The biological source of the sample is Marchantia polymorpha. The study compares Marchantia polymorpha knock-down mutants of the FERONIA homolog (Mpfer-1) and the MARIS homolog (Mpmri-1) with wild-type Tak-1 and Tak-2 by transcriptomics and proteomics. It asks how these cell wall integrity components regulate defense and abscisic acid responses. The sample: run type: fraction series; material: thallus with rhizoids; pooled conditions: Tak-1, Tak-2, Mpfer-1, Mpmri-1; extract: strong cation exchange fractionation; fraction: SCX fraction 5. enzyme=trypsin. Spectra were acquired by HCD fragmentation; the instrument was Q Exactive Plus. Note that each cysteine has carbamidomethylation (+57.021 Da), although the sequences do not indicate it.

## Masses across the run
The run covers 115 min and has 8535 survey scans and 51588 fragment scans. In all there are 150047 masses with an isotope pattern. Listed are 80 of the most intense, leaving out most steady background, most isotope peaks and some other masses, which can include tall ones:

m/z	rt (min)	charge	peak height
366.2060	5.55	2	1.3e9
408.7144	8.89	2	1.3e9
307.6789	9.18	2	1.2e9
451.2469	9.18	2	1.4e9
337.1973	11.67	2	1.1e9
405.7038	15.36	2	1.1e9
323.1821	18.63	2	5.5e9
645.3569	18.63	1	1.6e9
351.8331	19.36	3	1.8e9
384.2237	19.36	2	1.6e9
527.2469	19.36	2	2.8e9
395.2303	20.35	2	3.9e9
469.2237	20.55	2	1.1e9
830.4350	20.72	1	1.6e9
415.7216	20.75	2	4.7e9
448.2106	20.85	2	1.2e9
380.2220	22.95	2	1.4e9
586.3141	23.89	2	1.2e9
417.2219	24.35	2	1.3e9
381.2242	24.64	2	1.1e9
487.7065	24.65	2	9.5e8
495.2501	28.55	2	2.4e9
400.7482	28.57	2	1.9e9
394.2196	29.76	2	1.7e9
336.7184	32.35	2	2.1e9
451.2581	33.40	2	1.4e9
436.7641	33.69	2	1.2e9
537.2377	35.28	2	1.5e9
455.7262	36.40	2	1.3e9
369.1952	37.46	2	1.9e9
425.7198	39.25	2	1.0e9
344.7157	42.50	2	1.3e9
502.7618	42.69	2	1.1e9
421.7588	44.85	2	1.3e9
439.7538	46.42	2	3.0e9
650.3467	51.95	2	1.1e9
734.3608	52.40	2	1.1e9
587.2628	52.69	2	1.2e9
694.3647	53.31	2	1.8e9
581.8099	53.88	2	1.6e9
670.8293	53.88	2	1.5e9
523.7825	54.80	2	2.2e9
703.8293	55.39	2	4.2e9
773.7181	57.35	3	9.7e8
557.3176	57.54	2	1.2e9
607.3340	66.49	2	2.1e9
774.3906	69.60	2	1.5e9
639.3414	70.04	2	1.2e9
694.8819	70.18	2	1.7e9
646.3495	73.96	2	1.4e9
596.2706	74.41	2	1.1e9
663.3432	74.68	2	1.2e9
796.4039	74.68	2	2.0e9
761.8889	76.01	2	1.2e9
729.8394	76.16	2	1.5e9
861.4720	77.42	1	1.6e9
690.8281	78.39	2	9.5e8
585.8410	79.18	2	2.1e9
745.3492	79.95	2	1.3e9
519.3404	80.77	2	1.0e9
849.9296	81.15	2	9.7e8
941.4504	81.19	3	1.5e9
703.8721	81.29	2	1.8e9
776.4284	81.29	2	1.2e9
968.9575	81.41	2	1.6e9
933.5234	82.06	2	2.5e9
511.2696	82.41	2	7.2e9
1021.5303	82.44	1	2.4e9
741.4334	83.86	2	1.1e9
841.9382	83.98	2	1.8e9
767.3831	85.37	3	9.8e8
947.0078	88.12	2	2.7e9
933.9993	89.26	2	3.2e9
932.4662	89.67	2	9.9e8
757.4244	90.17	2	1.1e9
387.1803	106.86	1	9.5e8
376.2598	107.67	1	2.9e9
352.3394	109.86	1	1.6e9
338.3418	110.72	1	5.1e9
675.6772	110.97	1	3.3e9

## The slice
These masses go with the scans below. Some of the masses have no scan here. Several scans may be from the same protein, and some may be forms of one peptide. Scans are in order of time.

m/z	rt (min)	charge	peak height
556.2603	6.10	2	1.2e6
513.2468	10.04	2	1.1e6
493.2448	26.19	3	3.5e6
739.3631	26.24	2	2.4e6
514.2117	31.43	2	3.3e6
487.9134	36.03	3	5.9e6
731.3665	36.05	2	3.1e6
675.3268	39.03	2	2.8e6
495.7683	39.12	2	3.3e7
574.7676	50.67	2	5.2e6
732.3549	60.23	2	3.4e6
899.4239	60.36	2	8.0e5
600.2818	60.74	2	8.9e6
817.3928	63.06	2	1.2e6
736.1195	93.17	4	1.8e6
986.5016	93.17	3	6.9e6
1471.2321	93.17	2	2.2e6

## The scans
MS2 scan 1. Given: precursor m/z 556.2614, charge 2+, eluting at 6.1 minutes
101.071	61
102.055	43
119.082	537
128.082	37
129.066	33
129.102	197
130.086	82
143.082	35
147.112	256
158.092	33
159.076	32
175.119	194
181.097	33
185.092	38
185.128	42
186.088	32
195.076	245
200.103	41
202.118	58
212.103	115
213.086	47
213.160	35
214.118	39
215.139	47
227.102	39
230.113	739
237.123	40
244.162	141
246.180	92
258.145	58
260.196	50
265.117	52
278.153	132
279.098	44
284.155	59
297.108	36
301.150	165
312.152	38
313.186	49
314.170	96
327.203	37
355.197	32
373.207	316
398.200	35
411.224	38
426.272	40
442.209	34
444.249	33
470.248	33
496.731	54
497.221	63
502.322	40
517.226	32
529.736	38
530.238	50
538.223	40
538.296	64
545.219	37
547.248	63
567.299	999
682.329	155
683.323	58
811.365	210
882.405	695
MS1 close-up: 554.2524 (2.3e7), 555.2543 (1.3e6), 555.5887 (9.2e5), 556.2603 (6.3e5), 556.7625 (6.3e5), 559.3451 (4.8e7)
Peaks accounted for: 567.30 -> y5, 230.11 -> b2, 882.41 -> y8, 811.37 -> y7, 175.12 -> y1, 301.15 -> b3, 682.33 -> y6, 212.10 -> b2-H2O, 497.22 -> y9-NH3 2+, 547.25 -> precursor-H2O 2+, 101.07 -> imm(Q), 284.16 -> y5 2+, 202.12 -> a2, 496.73 -> y9-H2O 2+, 213.09 -> b2-NH3, 102.06 -> imm(E), 200.10 -> internal QA, 185.09 -> internal PS, 545.22 -> b5, 470.25 -> y4, 158.09 -> y1-NH3, 159.08 -> internal SA, 517.23 -> a5
Proposed peptides: {"TQAEDPSAHR": "99%"}
From: Pseudouridine synthase I TruA alpha/beta domain-containing protein (AXG93_221s1040, A0A176VP40)

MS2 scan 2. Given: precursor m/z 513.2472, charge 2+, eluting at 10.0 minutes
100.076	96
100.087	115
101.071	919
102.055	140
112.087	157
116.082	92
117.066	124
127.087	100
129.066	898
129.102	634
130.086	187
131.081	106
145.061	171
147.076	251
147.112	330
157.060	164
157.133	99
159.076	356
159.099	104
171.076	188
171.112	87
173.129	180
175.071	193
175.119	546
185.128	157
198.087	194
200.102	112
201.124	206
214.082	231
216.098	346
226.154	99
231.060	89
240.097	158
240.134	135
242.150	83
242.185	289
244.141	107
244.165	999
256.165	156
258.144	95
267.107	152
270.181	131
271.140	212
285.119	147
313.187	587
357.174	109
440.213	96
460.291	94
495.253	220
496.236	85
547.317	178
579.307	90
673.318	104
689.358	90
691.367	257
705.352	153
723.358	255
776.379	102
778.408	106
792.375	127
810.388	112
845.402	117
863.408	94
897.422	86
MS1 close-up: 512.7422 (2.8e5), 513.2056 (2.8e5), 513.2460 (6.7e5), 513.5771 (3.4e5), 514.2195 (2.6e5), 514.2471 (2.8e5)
Peaks accounted for: none
Proposed peptides: unidentified

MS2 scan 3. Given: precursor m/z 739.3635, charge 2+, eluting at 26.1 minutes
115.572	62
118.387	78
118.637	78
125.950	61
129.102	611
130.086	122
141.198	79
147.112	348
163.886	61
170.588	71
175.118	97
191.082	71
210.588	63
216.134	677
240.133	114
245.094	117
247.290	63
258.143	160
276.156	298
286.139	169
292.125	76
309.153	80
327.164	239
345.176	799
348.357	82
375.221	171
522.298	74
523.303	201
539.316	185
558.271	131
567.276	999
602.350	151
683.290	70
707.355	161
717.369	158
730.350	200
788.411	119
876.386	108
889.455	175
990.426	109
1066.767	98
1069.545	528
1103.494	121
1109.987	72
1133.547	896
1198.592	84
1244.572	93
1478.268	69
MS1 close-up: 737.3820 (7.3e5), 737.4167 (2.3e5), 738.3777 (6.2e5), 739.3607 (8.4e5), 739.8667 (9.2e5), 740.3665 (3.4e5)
Peaks accounted for: 567.28 -> y10 2+, 1133.55 -> y10, 345.18 -> b3, 216.13 -> b2, 129.10 -> y1-H2O, 1069.55 -> y10-CH4SO, 147.11 -> y1, 276.16 -> y2, 327.16 -> b3-H2O, 730.35 -> precursor-H2O 2+, 889.46 -> y8, 375.22 -> y3, 258.14 -> y2-H2O, 717.37 -> y6, 602.35 -> y5, 558.27 -> y10-H2O 2+, 130.09 -> y1-NH3, 1103.49 -> b10, 788.41 -> y7, 245.09 -> internal PM[+15.9949], 990.43 -> b9, 876.39 -> b8, 1244.57 -> y11-H2O, 1198.59 -> y11-CH4SO
Proposed peptides: {"SKEPM[+15.9949]TADNIVEK": "99%"}
From: O-methyltransferase domain-containing protein (Mp_5g06850, A0AAF6BFQ5)

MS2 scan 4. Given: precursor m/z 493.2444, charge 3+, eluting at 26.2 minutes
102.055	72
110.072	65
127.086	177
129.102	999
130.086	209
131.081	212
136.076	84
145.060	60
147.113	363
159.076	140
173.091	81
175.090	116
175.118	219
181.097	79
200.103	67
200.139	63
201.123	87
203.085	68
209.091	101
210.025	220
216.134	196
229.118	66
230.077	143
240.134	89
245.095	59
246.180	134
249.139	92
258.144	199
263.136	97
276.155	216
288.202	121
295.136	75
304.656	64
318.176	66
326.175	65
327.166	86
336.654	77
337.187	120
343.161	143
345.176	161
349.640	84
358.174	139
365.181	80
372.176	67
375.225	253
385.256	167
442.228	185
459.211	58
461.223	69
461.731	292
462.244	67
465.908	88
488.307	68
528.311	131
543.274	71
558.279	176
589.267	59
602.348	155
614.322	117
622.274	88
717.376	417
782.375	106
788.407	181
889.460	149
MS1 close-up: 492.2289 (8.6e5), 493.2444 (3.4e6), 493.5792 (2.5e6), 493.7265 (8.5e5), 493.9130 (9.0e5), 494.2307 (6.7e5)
The same neutral mass as scan 3, at another charge and at about the same time. Shared peaks include scan 3's b3, y1, y2, y3, y5, y6, y7 and y8.
Peaks accounted for: 129.10 -> y1-H2O, 717.38 -> y6, 147.11 -> y1, 375.23 -> y3, 276.16 -> y2, 130.09 -> y1-NH3, 258.14 -> y2-H2O, 216.13 -> b2, 442.23 -> b4, 788.41 -> y7, 345.18 -> b3, 602.35 -> y5, 889.46 -> y8, 343.16 -> internal DNI, 327.17 -> b3-H2O, 173.09 -> b3 2+, 336.65 -> b6-H2O 2+, 295.14 -> b5 2+, 102.06 -> imm(E), 488.31 -> y4, 372.18 -> b7-H2O 2+, 589.27 -> b5
Proposed peptides: {"SKEPM[+15.9949]TADNIVEK": "99%"}
From: O-methyltransferase domain-containing protein (Mp_5g06850, A0AAF6BFQ5)

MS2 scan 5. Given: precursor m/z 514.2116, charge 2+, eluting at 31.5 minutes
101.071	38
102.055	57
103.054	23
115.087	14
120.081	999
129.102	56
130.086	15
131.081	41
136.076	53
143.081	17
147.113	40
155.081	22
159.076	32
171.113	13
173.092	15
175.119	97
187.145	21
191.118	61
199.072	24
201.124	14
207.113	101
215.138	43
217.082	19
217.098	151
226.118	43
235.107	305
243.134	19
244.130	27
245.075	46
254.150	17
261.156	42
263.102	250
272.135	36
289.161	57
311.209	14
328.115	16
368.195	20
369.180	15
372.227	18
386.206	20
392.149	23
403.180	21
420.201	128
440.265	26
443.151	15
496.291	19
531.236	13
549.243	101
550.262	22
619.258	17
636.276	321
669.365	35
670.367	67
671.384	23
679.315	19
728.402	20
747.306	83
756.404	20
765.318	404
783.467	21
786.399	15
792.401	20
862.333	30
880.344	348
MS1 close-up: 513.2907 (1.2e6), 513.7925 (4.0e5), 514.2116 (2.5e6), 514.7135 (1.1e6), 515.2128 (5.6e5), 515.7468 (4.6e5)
Peaks accounted for: 120.08 -> imm(F), 765.32 -> y6, 880.34 -> y7, 636.28 -> y5, 235.11 -> a2, 263.10 -> b2, 420.20 -> y3, 549.24 -> y4, 175.12 -> y1, 747.31 -> y6-H2O, 289.16 -> y2, 102.06 -> imm(E), 245.08 -> internal DE, 272.14 -> y2-NH3, 862.33 -> y7-H2O, 199.07 -> internal ES-H2O, 403.18 -> y3-NH3, 217.08 -> internal ES, 531.24 -> y4-H2O
Proposed peptides: {"FDESEMNR": "99%"}
From: Pseudouridine synthase I TruA alpha/beta domain-containing protein (AXG93_221s1040, A0A176VP40)

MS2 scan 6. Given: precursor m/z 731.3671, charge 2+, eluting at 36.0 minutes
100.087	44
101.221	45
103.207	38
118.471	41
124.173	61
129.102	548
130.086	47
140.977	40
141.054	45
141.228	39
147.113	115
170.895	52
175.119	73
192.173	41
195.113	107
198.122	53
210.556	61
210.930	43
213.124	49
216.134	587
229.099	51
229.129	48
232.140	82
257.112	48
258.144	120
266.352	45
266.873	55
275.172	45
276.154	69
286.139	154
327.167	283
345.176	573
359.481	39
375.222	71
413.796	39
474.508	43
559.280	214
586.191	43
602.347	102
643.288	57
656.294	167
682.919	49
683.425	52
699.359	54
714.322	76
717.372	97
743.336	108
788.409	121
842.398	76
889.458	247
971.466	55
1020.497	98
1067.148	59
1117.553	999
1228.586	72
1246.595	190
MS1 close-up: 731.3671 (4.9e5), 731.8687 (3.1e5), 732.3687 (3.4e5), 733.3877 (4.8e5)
Relative to scan 4, the neutral mass is about 15.99 Da lighter. Shared peaks include scan 4's b3, y1, y2, y3, y5, y6, y7 and y8.
Peaks accounted for: 1117.55 -> y10, 216.13 -> b2, 345.18 -> b3, 129.10 -> y1-H2O, 327.17 -> b3-H2O, 889.46 -> y8, 559.28 -> y10 2+, 1246.60 -> y11, 788.41 -> y7, 258.14 -> y2-H2O, 147.11 -> y1, 602.35 -> y5, 1020.50 -> y9, 717.37 -> y6, 1228.59 -> y11-H2O, 375.22 -> y3, 276.15 -> y2, 699.36 -> y6-H2O, 198.12 -> b2-H2O, 229.10 -> internal PM, 130.09 -> y1-NH3
Proposed peptides: {"SKEPMTADNIVEK": "99%"}
From: O-methyltransferase domain-containing protein (Mp_5g06850, A0AAF6BFQ5)

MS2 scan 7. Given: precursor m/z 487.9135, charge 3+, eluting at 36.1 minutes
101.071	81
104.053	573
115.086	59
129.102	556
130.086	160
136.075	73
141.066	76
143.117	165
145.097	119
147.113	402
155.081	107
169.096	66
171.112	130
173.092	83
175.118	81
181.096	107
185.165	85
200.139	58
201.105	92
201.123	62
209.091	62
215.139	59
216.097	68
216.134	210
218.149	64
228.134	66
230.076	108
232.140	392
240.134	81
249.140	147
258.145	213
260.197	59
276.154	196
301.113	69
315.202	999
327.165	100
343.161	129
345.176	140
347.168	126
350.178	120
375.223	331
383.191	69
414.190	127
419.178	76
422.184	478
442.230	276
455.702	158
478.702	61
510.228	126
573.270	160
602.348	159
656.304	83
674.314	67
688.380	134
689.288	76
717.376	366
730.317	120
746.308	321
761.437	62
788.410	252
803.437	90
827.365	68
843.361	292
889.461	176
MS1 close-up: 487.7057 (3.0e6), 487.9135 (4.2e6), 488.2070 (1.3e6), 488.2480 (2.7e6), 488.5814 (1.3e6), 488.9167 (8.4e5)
The same neutral mass as scan 6, at another charge and at about the same time. Recurring here: that scan's b3, y1, y2, y3, y5, y6, y7 and y8.
Peaks accounted for: 104.05 -> imm(M), 129.10 -> y1-H2O, 422.18 -> b8-NH3 2+, 147.11 -> y1, 717.38 -> y6, 375.22 -> y3, 843.36 -> b8-NH3, 442.23 -> b4, 788.41 -> y7, 258.15 -> y2-H2O, 216.13 -> b2, 276.15 -> y2, 889.46 -> y8, 130.09 -> y1-NH3, 573.27 -> b5, 602.35 -> y5, 345.18 -> b3, 343.16 -> internal DNI, 230.08 -> internal DN, 327.17 -> b3-H2O, 656.30 -> b6-H2O, 173.09 -> b3 2+, 301.11 -> internal ADN, 674.31 -> b6, 228.13 -> internal NI, 200.14 -> internal NI-CO
Proposed peptides: {"SKEPMTADNIVEK": "99%"}
From: O-methyltransferase domain-containing protein (Mp_5g06850, A0AAF6BFQ5)
Probably mixed in: M[+15.9949]PGYYDGR/2 at m/z 487.71, with 175.12 -> y1, 232.14 -> y2, 347.17 -> y3, 510.23 -> y4, 730.32 -> y6, 827.37 -> y7

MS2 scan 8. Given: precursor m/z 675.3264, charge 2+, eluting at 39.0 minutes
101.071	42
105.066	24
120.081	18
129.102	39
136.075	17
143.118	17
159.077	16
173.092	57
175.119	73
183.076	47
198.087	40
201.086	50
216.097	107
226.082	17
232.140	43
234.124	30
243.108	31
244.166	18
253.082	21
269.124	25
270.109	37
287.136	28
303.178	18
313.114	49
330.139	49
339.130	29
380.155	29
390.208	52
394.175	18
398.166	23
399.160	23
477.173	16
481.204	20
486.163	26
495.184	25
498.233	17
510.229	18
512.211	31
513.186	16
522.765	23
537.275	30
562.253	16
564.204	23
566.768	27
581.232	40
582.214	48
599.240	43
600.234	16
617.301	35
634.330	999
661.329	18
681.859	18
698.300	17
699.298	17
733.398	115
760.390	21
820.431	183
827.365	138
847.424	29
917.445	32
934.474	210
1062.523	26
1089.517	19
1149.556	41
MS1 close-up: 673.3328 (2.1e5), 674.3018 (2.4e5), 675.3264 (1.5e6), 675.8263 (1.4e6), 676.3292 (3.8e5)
Peaks accounted for: 634.33 -> y5, 934.47 -> y8, 820.43 -> y7, 733.40 -> y6, 216.10 -> internal SQ, 175.12 -> y1, 173.09 -> a2, 390.21 -> y3, 201.09 -> b2, 330.14 -> internal SQN, 183.08 -> b2-H2O, 599.24 -> b6-H2O, 101.07 -> imm(Q), 1149.56 -> y10, 198.09 -> internal SQ-H2O, 270.11 -> b3-H2O, 617.30 -> y5-NH3, 917.45 -> y8-NH3, 512.21 -> b5-H2O, 243.11 -> internal QN, 537.28 -> y4, 287.14 -> internal ASQ, 566.77 -> y10-NH3 2+, 1062.52 -> y9, 269.12 -> internal ASQ-H2O, 522.77 -> y9-H2O 2+, 398.17 -> b4-H2O, 303.18 -> y2, 120.08 -> imm(F), 699.30 -> b7-NH3, 159.08 -> internal AS
Proposed peptides: {"EASQNSVPFSQR": "99%"}
From: Transcription initiation factor IIE subunit beta (AXG93_4368s1590, A0A176VY11)

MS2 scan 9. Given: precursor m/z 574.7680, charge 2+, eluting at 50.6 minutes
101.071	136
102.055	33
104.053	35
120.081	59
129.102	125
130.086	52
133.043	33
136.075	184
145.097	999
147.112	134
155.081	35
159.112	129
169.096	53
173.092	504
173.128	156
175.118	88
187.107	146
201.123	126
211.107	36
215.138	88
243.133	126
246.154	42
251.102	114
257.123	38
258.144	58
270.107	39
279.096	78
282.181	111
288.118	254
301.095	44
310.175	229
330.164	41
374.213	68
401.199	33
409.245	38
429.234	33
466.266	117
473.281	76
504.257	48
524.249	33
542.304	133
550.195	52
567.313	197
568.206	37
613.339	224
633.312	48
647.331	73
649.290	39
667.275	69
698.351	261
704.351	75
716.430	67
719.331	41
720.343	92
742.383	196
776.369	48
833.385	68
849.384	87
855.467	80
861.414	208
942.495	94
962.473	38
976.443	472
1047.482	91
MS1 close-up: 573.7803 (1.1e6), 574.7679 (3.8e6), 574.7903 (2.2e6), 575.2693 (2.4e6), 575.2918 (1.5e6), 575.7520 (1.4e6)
Peaks accounted for: 145.10 -> a2, 173.09 -> b2, 976.44 -> y8, 698.35 -> y6, 288.12 -> b3, 310.18 -> y2, 861.41 -> y7, 567.31 -> y5, 136.08 -> imm(Y), 147.11 -> y1, 129.10 -> y1-H2O, 466.27 -> y4, 251.10 -> internal DY-CO, 1047.48 -> y9, 279.10 -> internal DY, 258.14 -> internal TGV, 130.09 -> y1-NH3, 270.11 -> b3-H2O, 409.25 -> y3, 155.08 -> b2-H2O, 104.05 -> imm(M), 524.25 -> y9 2+
Proposed peptides: {"TADYMTGVYK": "99%"}
From: Bet v I/Major latex protein domain-containing protein (Mp_1g02120, A0AAF6AKM0)

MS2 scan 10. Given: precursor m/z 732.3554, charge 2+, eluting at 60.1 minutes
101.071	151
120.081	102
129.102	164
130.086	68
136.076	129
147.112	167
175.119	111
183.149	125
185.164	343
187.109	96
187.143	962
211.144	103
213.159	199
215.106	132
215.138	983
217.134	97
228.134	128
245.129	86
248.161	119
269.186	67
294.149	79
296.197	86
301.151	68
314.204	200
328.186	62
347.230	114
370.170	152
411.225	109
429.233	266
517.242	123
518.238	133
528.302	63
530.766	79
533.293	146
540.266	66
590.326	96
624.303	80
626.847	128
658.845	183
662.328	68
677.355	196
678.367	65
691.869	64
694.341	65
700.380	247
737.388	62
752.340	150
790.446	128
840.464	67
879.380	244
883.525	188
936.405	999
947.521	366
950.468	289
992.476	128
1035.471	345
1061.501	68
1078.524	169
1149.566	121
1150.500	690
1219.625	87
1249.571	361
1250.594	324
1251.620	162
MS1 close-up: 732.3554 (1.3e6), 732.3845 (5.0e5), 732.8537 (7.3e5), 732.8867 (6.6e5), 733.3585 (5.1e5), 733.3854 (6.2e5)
Peaks accounted for: 936.41 -> y9, 215.14 -> b2, 187.14 -> a2, 1150.50 -> y11, 1249.57 -> y12, 1035.47 -> y10, 185.16 -> internal LV-CO, 429.23 -> b4, 879.38 -> y8, 314.20 -> b3, 213.16 -> internal LV, 147.11 -> y1, 129.10 -> y1-H2O, 533.29 -> y5, 518.24 -> y10 2+, 347.23 -> y3, 411.23 -> b4-H2O, 296.20 -> b3-H2O, 130.09 -> y1-NH3, 662.33 -> y6, 528.30 -> b5, 328.19 -> internal LVD
Proposed peptides: {"TLVDVGGCEGESLK": "99%"}
From: O-methyltransferase domain-containing protein (Mp_5g06850, A0AAF6BFQ5)
Probably mixed in: FPGSQPILTTQM[+15.9949]K/2 at m/z 732.38, with 245.13 -> b2, 294.15 -> y2, 517.24 -> b5, 624.30 -> y5, 737.39 -> y6, 840.46 -> b8, 947.52 -> y8, 1219.63 -> y11

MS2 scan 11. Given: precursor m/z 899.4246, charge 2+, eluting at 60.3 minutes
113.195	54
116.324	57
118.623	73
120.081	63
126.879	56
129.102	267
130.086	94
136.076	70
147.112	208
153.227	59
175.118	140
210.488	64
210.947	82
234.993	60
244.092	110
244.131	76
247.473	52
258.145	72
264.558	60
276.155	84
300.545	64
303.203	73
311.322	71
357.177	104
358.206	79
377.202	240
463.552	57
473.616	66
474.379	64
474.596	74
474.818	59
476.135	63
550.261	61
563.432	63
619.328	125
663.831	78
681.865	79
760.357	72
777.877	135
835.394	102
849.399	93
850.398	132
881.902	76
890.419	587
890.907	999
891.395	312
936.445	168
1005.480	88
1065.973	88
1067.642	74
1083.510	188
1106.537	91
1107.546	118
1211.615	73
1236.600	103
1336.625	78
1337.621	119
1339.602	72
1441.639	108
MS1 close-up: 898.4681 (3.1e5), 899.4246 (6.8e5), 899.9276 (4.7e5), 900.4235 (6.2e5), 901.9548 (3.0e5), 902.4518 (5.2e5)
Peaks accounted for: 890.91 -> precursor-NH3 2+, 890.42 -> precursor-H2O 2+, 129.10 -> y1-H2O, 377.20 -> y3, 147.11 -> y1, 1083.51 -> y9, 936.45 -> y8, 777.88 -> y13 2+, 619.33 -> y5, 244.09 -> b2, 357.18 -> b3, 835.39 -> y7, 130.09 -> y1-NH3, 276.16 -> y2, 663.83 -> y11 2+, 1211.62 -> y10, 258.15 -> y2-H2O, 120.08 -> imm(F)
Proposed peptides: {"QDLDDKFTTDEITEK": "99%"}
From: Uncharacterized protein (AXG93_2528s1330, A0A176WNS6)

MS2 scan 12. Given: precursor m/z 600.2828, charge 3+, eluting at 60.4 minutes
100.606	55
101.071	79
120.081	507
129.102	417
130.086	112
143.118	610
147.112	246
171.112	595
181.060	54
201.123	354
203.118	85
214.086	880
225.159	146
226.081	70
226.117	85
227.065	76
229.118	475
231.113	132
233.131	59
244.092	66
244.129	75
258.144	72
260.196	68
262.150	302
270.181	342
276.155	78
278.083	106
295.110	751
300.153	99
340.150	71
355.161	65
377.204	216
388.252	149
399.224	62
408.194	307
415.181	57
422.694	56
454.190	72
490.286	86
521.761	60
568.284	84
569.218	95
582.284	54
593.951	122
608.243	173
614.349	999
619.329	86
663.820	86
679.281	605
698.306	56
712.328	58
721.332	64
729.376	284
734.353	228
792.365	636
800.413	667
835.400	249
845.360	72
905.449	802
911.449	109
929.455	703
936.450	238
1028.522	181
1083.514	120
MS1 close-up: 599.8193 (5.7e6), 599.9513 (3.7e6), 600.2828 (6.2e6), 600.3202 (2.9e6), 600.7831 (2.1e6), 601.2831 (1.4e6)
Peaks accounted for: 120.08 -> imm(F), 129.10 -> y1-H2O, 835.40 -> y7, 147.11 -> y1, 936.45 -> y8, 734.35 -> y6, 377.20 -> y3, 593.95 -> precursor-H2O 3+, 1083.51 -> y9, 130.09 -> y1-NH3, 569.22 -> b5-H2O, 619.33 -> y5, 663.82 -> y11 2+, 490.29 -> y4, 101.07 -> a1, 276.16 -> y2, 227.07 -> b2-NH3, 258.14 -> y2-H2O, 454.19 -> b4-H2O, 845.36 -> b7-NH3, 340.15 -> b3-NH3, 226.08 -> b2-H2O, 244.09 -> b2, 721.33 -> y12 2+, 712.33 -> y12-H2O 2+, 422.69 -> b7-H2O 2+, 698.31 -> b6-NH3
Proposed peptides: {"QDLDDKFTTDEITEK as its M+1 isotope": "99%"}
From: Uncharacterized protein (AXG93_2528s1330, A0A176WNS6)

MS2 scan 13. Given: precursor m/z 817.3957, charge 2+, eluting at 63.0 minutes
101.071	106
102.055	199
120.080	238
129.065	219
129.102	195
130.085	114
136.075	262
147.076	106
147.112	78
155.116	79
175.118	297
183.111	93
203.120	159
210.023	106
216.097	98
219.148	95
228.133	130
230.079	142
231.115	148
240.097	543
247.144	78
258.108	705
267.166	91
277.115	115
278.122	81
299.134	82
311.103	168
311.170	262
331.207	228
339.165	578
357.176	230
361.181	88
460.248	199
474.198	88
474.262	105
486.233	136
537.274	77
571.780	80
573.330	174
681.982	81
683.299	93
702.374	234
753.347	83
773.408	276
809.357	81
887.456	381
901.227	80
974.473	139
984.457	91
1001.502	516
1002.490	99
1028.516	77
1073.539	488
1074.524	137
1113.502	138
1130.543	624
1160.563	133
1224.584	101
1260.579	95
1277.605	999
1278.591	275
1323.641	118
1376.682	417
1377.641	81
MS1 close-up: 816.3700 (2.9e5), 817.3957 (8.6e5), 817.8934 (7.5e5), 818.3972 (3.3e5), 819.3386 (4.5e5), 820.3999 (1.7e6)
Peaks accounted for: 1277.61 -> y11, 258.11 -> b2, 1130.54 -> y10, 339.17 -> b3-H2O, 240.10 -> b2-H2O, 1001.50 -> y9, 1376.68 -> y12, 887.46 -> y8, 175.12 -> y1, 773.41 -> y7, 120.08 -> imm(F), 702.37 -> y6, 357.18 -> b3, 331.21 -> y3, 102.06 -> a1, 460.25 -> y4, 573.33 -> y5, 1113.50 -> y10-NH3, 486.23 -> b4-H2O, 228.13 -> internal QV, 277.12 -> internal FE, 101.07 -> imm(Q), 219.15 -> internal VF-CO, 1260.58 -> y11-NH3, 984.46 -> y9-NH3, 247.14 -> internal VF
Proposed peptides: {"EQVFENNAEIEGVR": "99%"}
From: Golgin-84 (Mp_6g16000, A0AAF6BSJ7)

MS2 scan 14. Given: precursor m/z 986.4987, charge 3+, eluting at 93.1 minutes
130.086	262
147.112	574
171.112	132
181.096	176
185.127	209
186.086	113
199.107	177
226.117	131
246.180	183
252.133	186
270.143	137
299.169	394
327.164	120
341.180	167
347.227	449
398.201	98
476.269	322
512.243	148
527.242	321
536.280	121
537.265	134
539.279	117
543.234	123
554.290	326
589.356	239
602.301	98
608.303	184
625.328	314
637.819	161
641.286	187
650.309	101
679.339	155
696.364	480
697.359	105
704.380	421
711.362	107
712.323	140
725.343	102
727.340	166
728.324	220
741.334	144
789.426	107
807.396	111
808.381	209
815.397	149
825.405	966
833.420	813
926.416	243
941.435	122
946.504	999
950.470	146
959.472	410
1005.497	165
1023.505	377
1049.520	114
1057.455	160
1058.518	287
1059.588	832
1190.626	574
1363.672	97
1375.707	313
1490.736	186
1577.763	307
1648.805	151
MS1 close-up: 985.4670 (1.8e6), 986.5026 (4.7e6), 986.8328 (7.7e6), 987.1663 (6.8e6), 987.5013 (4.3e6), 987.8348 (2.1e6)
Peaks accounted for: 946.50 -> y8, 825.41 -> b9, 1059.59 -> y9, 833.42 -> y7, 1190.63 -> y10, 147.11 -> y1, 696.36 -> b8, 347.23 -> y3, 704.38 -> y6, 959.47 -> y18 2+, 299.17 -> b3, 554.29 -> b6, 476.27 -> y4, 527.24 -> internal PSAAAE, 625.33 -> b7, 1375.71 -> y12, 1577.76 -> y14, 130.09 -> y1-NH3, 589.36 -> y5, 185.13 -> b2, 808.38 -> b9-NH3, 1490.74 -> y13, 252.13 -> internal PTA-H2O, 608.30 -> b7-NH3, 246.18 -> y2, 199.11 -> internal TP, 181.10 -> internal TP-H2O, 341.18 -> internal PTAA, 679.34 -> b8-NH3, 1648.81 -> y15, 950.47 -> y18-H2O 2+, 270.14 -> internal PTA, 537.27 -> b6-NH3, 171.11 -> internal TP-CO, 543.23 -> internal PTAASD, 536.28 -> b6-H2O, 327.16 -> internal PSAA, 186.09 -> internal AN, 807.40 -> b9-H2O, 398.20 -> internal PSAAA
Proposed peptides: {"LANPSAAAEP[+15.9949]TPTAASDGQMLLEDLETVK as its M+1 isotope": "45%", "LANPSAAAEPTP[+15.9949]TAASDGQMLLEDLETVK as its M+1 isotope": "45%"}
Localization is not certain.
From: mitogen-activated protein kinase kinase (MARPO_0015s0047, A0A2R6XGK1)

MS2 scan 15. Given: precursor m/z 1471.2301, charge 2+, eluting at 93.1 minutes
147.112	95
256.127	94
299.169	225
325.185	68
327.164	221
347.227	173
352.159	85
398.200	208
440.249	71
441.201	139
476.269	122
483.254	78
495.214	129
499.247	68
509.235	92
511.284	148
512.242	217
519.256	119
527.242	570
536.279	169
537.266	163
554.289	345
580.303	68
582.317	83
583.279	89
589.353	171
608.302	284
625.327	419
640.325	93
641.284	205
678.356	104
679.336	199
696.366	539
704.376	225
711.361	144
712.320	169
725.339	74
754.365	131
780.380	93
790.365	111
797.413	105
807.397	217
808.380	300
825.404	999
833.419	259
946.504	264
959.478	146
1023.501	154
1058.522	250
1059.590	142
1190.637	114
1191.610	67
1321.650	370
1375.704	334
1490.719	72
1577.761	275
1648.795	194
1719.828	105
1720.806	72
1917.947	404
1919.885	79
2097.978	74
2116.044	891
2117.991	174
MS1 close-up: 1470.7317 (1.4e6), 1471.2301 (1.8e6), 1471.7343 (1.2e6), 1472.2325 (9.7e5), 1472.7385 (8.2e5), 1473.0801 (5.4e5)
Peaks accounted for: 825.40 -> b9, 2116.04 -> y20, 527.24 -> internal PSAAAE, 696.37 -> b8, 625.33 -> b7, 1917.95 -> y18, 1321.65 -> y26 2+, 554.29 -> b6, 1375.70 -> y12, 808.38 -> b9-NH3, 608.30 -> b7-NH3, 1577.76 -> y14, 946.50 -> y8, 833.42 -> y7, 1058.52 -> y20 2+, 704.38 -> y6, 299.17 -> b3, 327.16 -> internal PSAA, 807.40 -> b9-H2O, 398.20 -> internal PSAAA, 679.34 -> b8-NH3, 1648.80 -> y15, 347.23 -> y3, 589.35 -> y5, 536.28 -> b6-H2O, 537.27 -> b6-NH3, 1023.50 -> b11, 959.48 -> y18 2+, 1059.59 -> y9, 476.27 -> y4, 1190.64 -> y10, 797.41 -> a9, 1719.83 -> y16, 678.36 -> b8-H2O, 147.11 -> y1, 256.13 -> internal PSA, 780.38 -> y14-H2O 2+, 483.25 -> b5, 1490.72 -> y13
Proposed peptides: {"LANPSAAAEPTPTAASDGQMLLEDLETVK as its M+1 isotope": "99%"}
From: mitogen-activated protein kinase kinase (MARPO_0015s0047, A0A2R6XGK1)

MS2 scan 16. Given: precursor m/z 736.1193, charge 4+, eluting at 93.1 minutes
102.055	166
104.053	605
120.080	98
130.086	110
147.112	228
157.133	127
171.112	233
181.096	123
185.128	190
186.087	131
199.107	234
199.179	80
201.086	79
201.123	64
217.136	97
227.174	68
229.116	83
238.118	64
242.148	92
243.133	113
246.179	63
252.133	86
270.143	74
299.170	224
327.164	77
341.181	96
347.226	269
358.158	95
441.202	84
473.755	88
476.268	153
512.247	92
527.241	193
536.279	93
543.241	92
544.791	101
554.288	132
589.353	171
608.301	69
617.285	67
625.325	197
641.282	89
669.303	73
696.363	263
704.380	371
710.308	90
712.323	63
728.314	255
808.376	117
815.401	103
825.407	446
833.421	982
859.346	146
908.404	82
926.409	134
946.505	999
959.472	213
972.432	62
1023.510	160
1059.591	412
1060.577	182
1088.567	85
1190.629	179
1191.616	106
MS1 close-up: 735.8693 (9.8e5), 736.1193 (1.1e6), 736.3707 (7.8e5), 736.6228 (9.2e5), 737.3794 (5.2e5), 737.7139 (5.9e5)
Peaks accounted for: 946.51 -> y8, 833.42 -> y7, 104.05 -> imm(M), 825.41 -> b9, 1059.59 -> y9, 704.38 -> y6, 347.23 -> y3, 696.36 -> b8, 199.11 -> internal PT, 171.11 -> internal PT-CO, 147.11 -> y1, 299.17 -> b3, 959.47 -> y18 2+, 625.33 -> b7, 527.24 -> internal PSAAAE, 185.13 -> b2, 1190.63 -> y10, 589.35 -> y5, 102.06 -> imm(E), 1023.51 -> b11, 476.27 -> y4, 554.29 -> b6, 186.09 -> internal AN, 157.13 -> a2, 181.10 -> internal PT-H2O, 808.38 -> b9-NH3, 243.13 -> internal LE, 130.09 -> y1-NH3, 341.18 -> internal PTAA, 358.16 -> internal LED, 536.28 -> b6-H2O, 543.24 -> internal PTAASD, 473.76 -> y8 2+, 252.13 -> internal PTA-H2O, 229.12 -> internal DL, 199.18 -> internal LL-CO, 201.09 -> internal AE, 327.16 -> internal PSAA, 270.14 -> internal PTA, 608.30 -> b7-NH3, 227.17 -> internal LL, 201.12 -> internal TV, 246.18 -> y2
Proposed peptides: {"LANPSAAAEPTPTAASDGQMLLEDLETVK as its M+1 isotope": "99%"}
From: mitogen-activated protein kinase kinase (MARPO_0015s0047, A0A2R6XGK1)

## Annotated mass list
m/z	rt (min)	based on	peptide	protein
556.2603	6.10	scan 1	TQAEDPSAHR	Pseudouridine synthase I TruA alpha/beta domain-containing protein (A0A176VP40)
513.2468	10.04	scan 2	unassigned	-
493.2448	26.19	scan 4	SKEPM[+15.9949]TADNIVEK	O-methyltransferase domain-containing protein (A0AAF6BFQ5)
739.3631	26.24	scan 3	SKEPM[+15.9949]TADNIVEK	O-methyltransferase domain-containing protein (A0AAF6BFQ5)
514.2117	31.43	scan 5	FDESEMNR	Pseudouridine synthase I TruA alpha/beta domain-containing protein (A0A176VP40)
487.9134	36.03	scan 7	SKEPMTADNIVEK	O-methyltransferase domain-containing protein (A0AAF6BFQ5)
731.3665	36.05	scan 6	SKEPMTADNIVEK	O-methyltransferase domain-containing protein (A0AAF6BFQ5)
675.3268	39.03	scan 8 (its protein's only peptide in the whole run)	EASQNSVPFSQR	Transcription initiation factor IIE subunit beta (A0A176VY11) (rests on one peptide)
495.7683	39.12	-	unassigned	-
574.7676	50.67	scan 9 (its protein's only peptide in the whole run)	TADYMTGVYK	Bet v I/Major latex protein domain-containing protein (A0AAF6AKM0) (rests on one peptide)
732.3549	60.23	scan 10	TLVDVGGCEGESLK	O-methyltransferase domain-containing protein (A0AAF6BFQ5)
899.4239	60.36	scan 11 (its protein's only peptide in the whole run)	QDLDDKFTTDEITEK	Uncharacterized protein (A0A176WNS6) (rests on one peptide)
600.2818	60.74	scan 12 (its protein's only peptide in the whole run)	QDLDDKFTTDEITEK as its M+1 isotope	Uncharacterized protein (A0A176WNS6) (rests on one peptide)
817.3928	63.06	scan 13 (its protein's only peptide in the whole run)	EQVFENNAEIEGVR	Golgin-84 (A0AAF6BSJ7) (rests on one peptide)
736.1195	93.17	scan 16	LANPSAAAEPTPTAASDGQMLLEDLETVK as its M+1 isotope	mitogen-activated protein kinase kinase (A0A2R6XGK1)
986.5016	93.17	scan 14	LANPSAAAEP[+15.9949]TPTAASDGQMLLEDLETVK as its M+1 isotope (site uncertain)	mitogen-activated protein kinase kinase (A0A2R6XGK1)
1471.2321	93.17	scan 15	LANPSAAAEPTPTAASDGQMLLEDLETVK as its M+1 isotope	mitogen-activated protein kinase kinase (A0A2R6XGK1)

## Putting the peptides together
- Scans 1 and 5: 2 peptides of Pseudouridine synthase I TruA alpha/beta domain-containing protein (AXG93_221s1040, A0A176VP40). These scans cover residues 379-386 and 407-416 of its 574 residues.
- Scans 3, 4, 6, 7 and 10: 2 peptides of O-methyltransferase domain-containing protein (Mp_5g06850, A0AAF6BFQ5). These scans cover residues 49-61 and 201-214 of its 362 residues.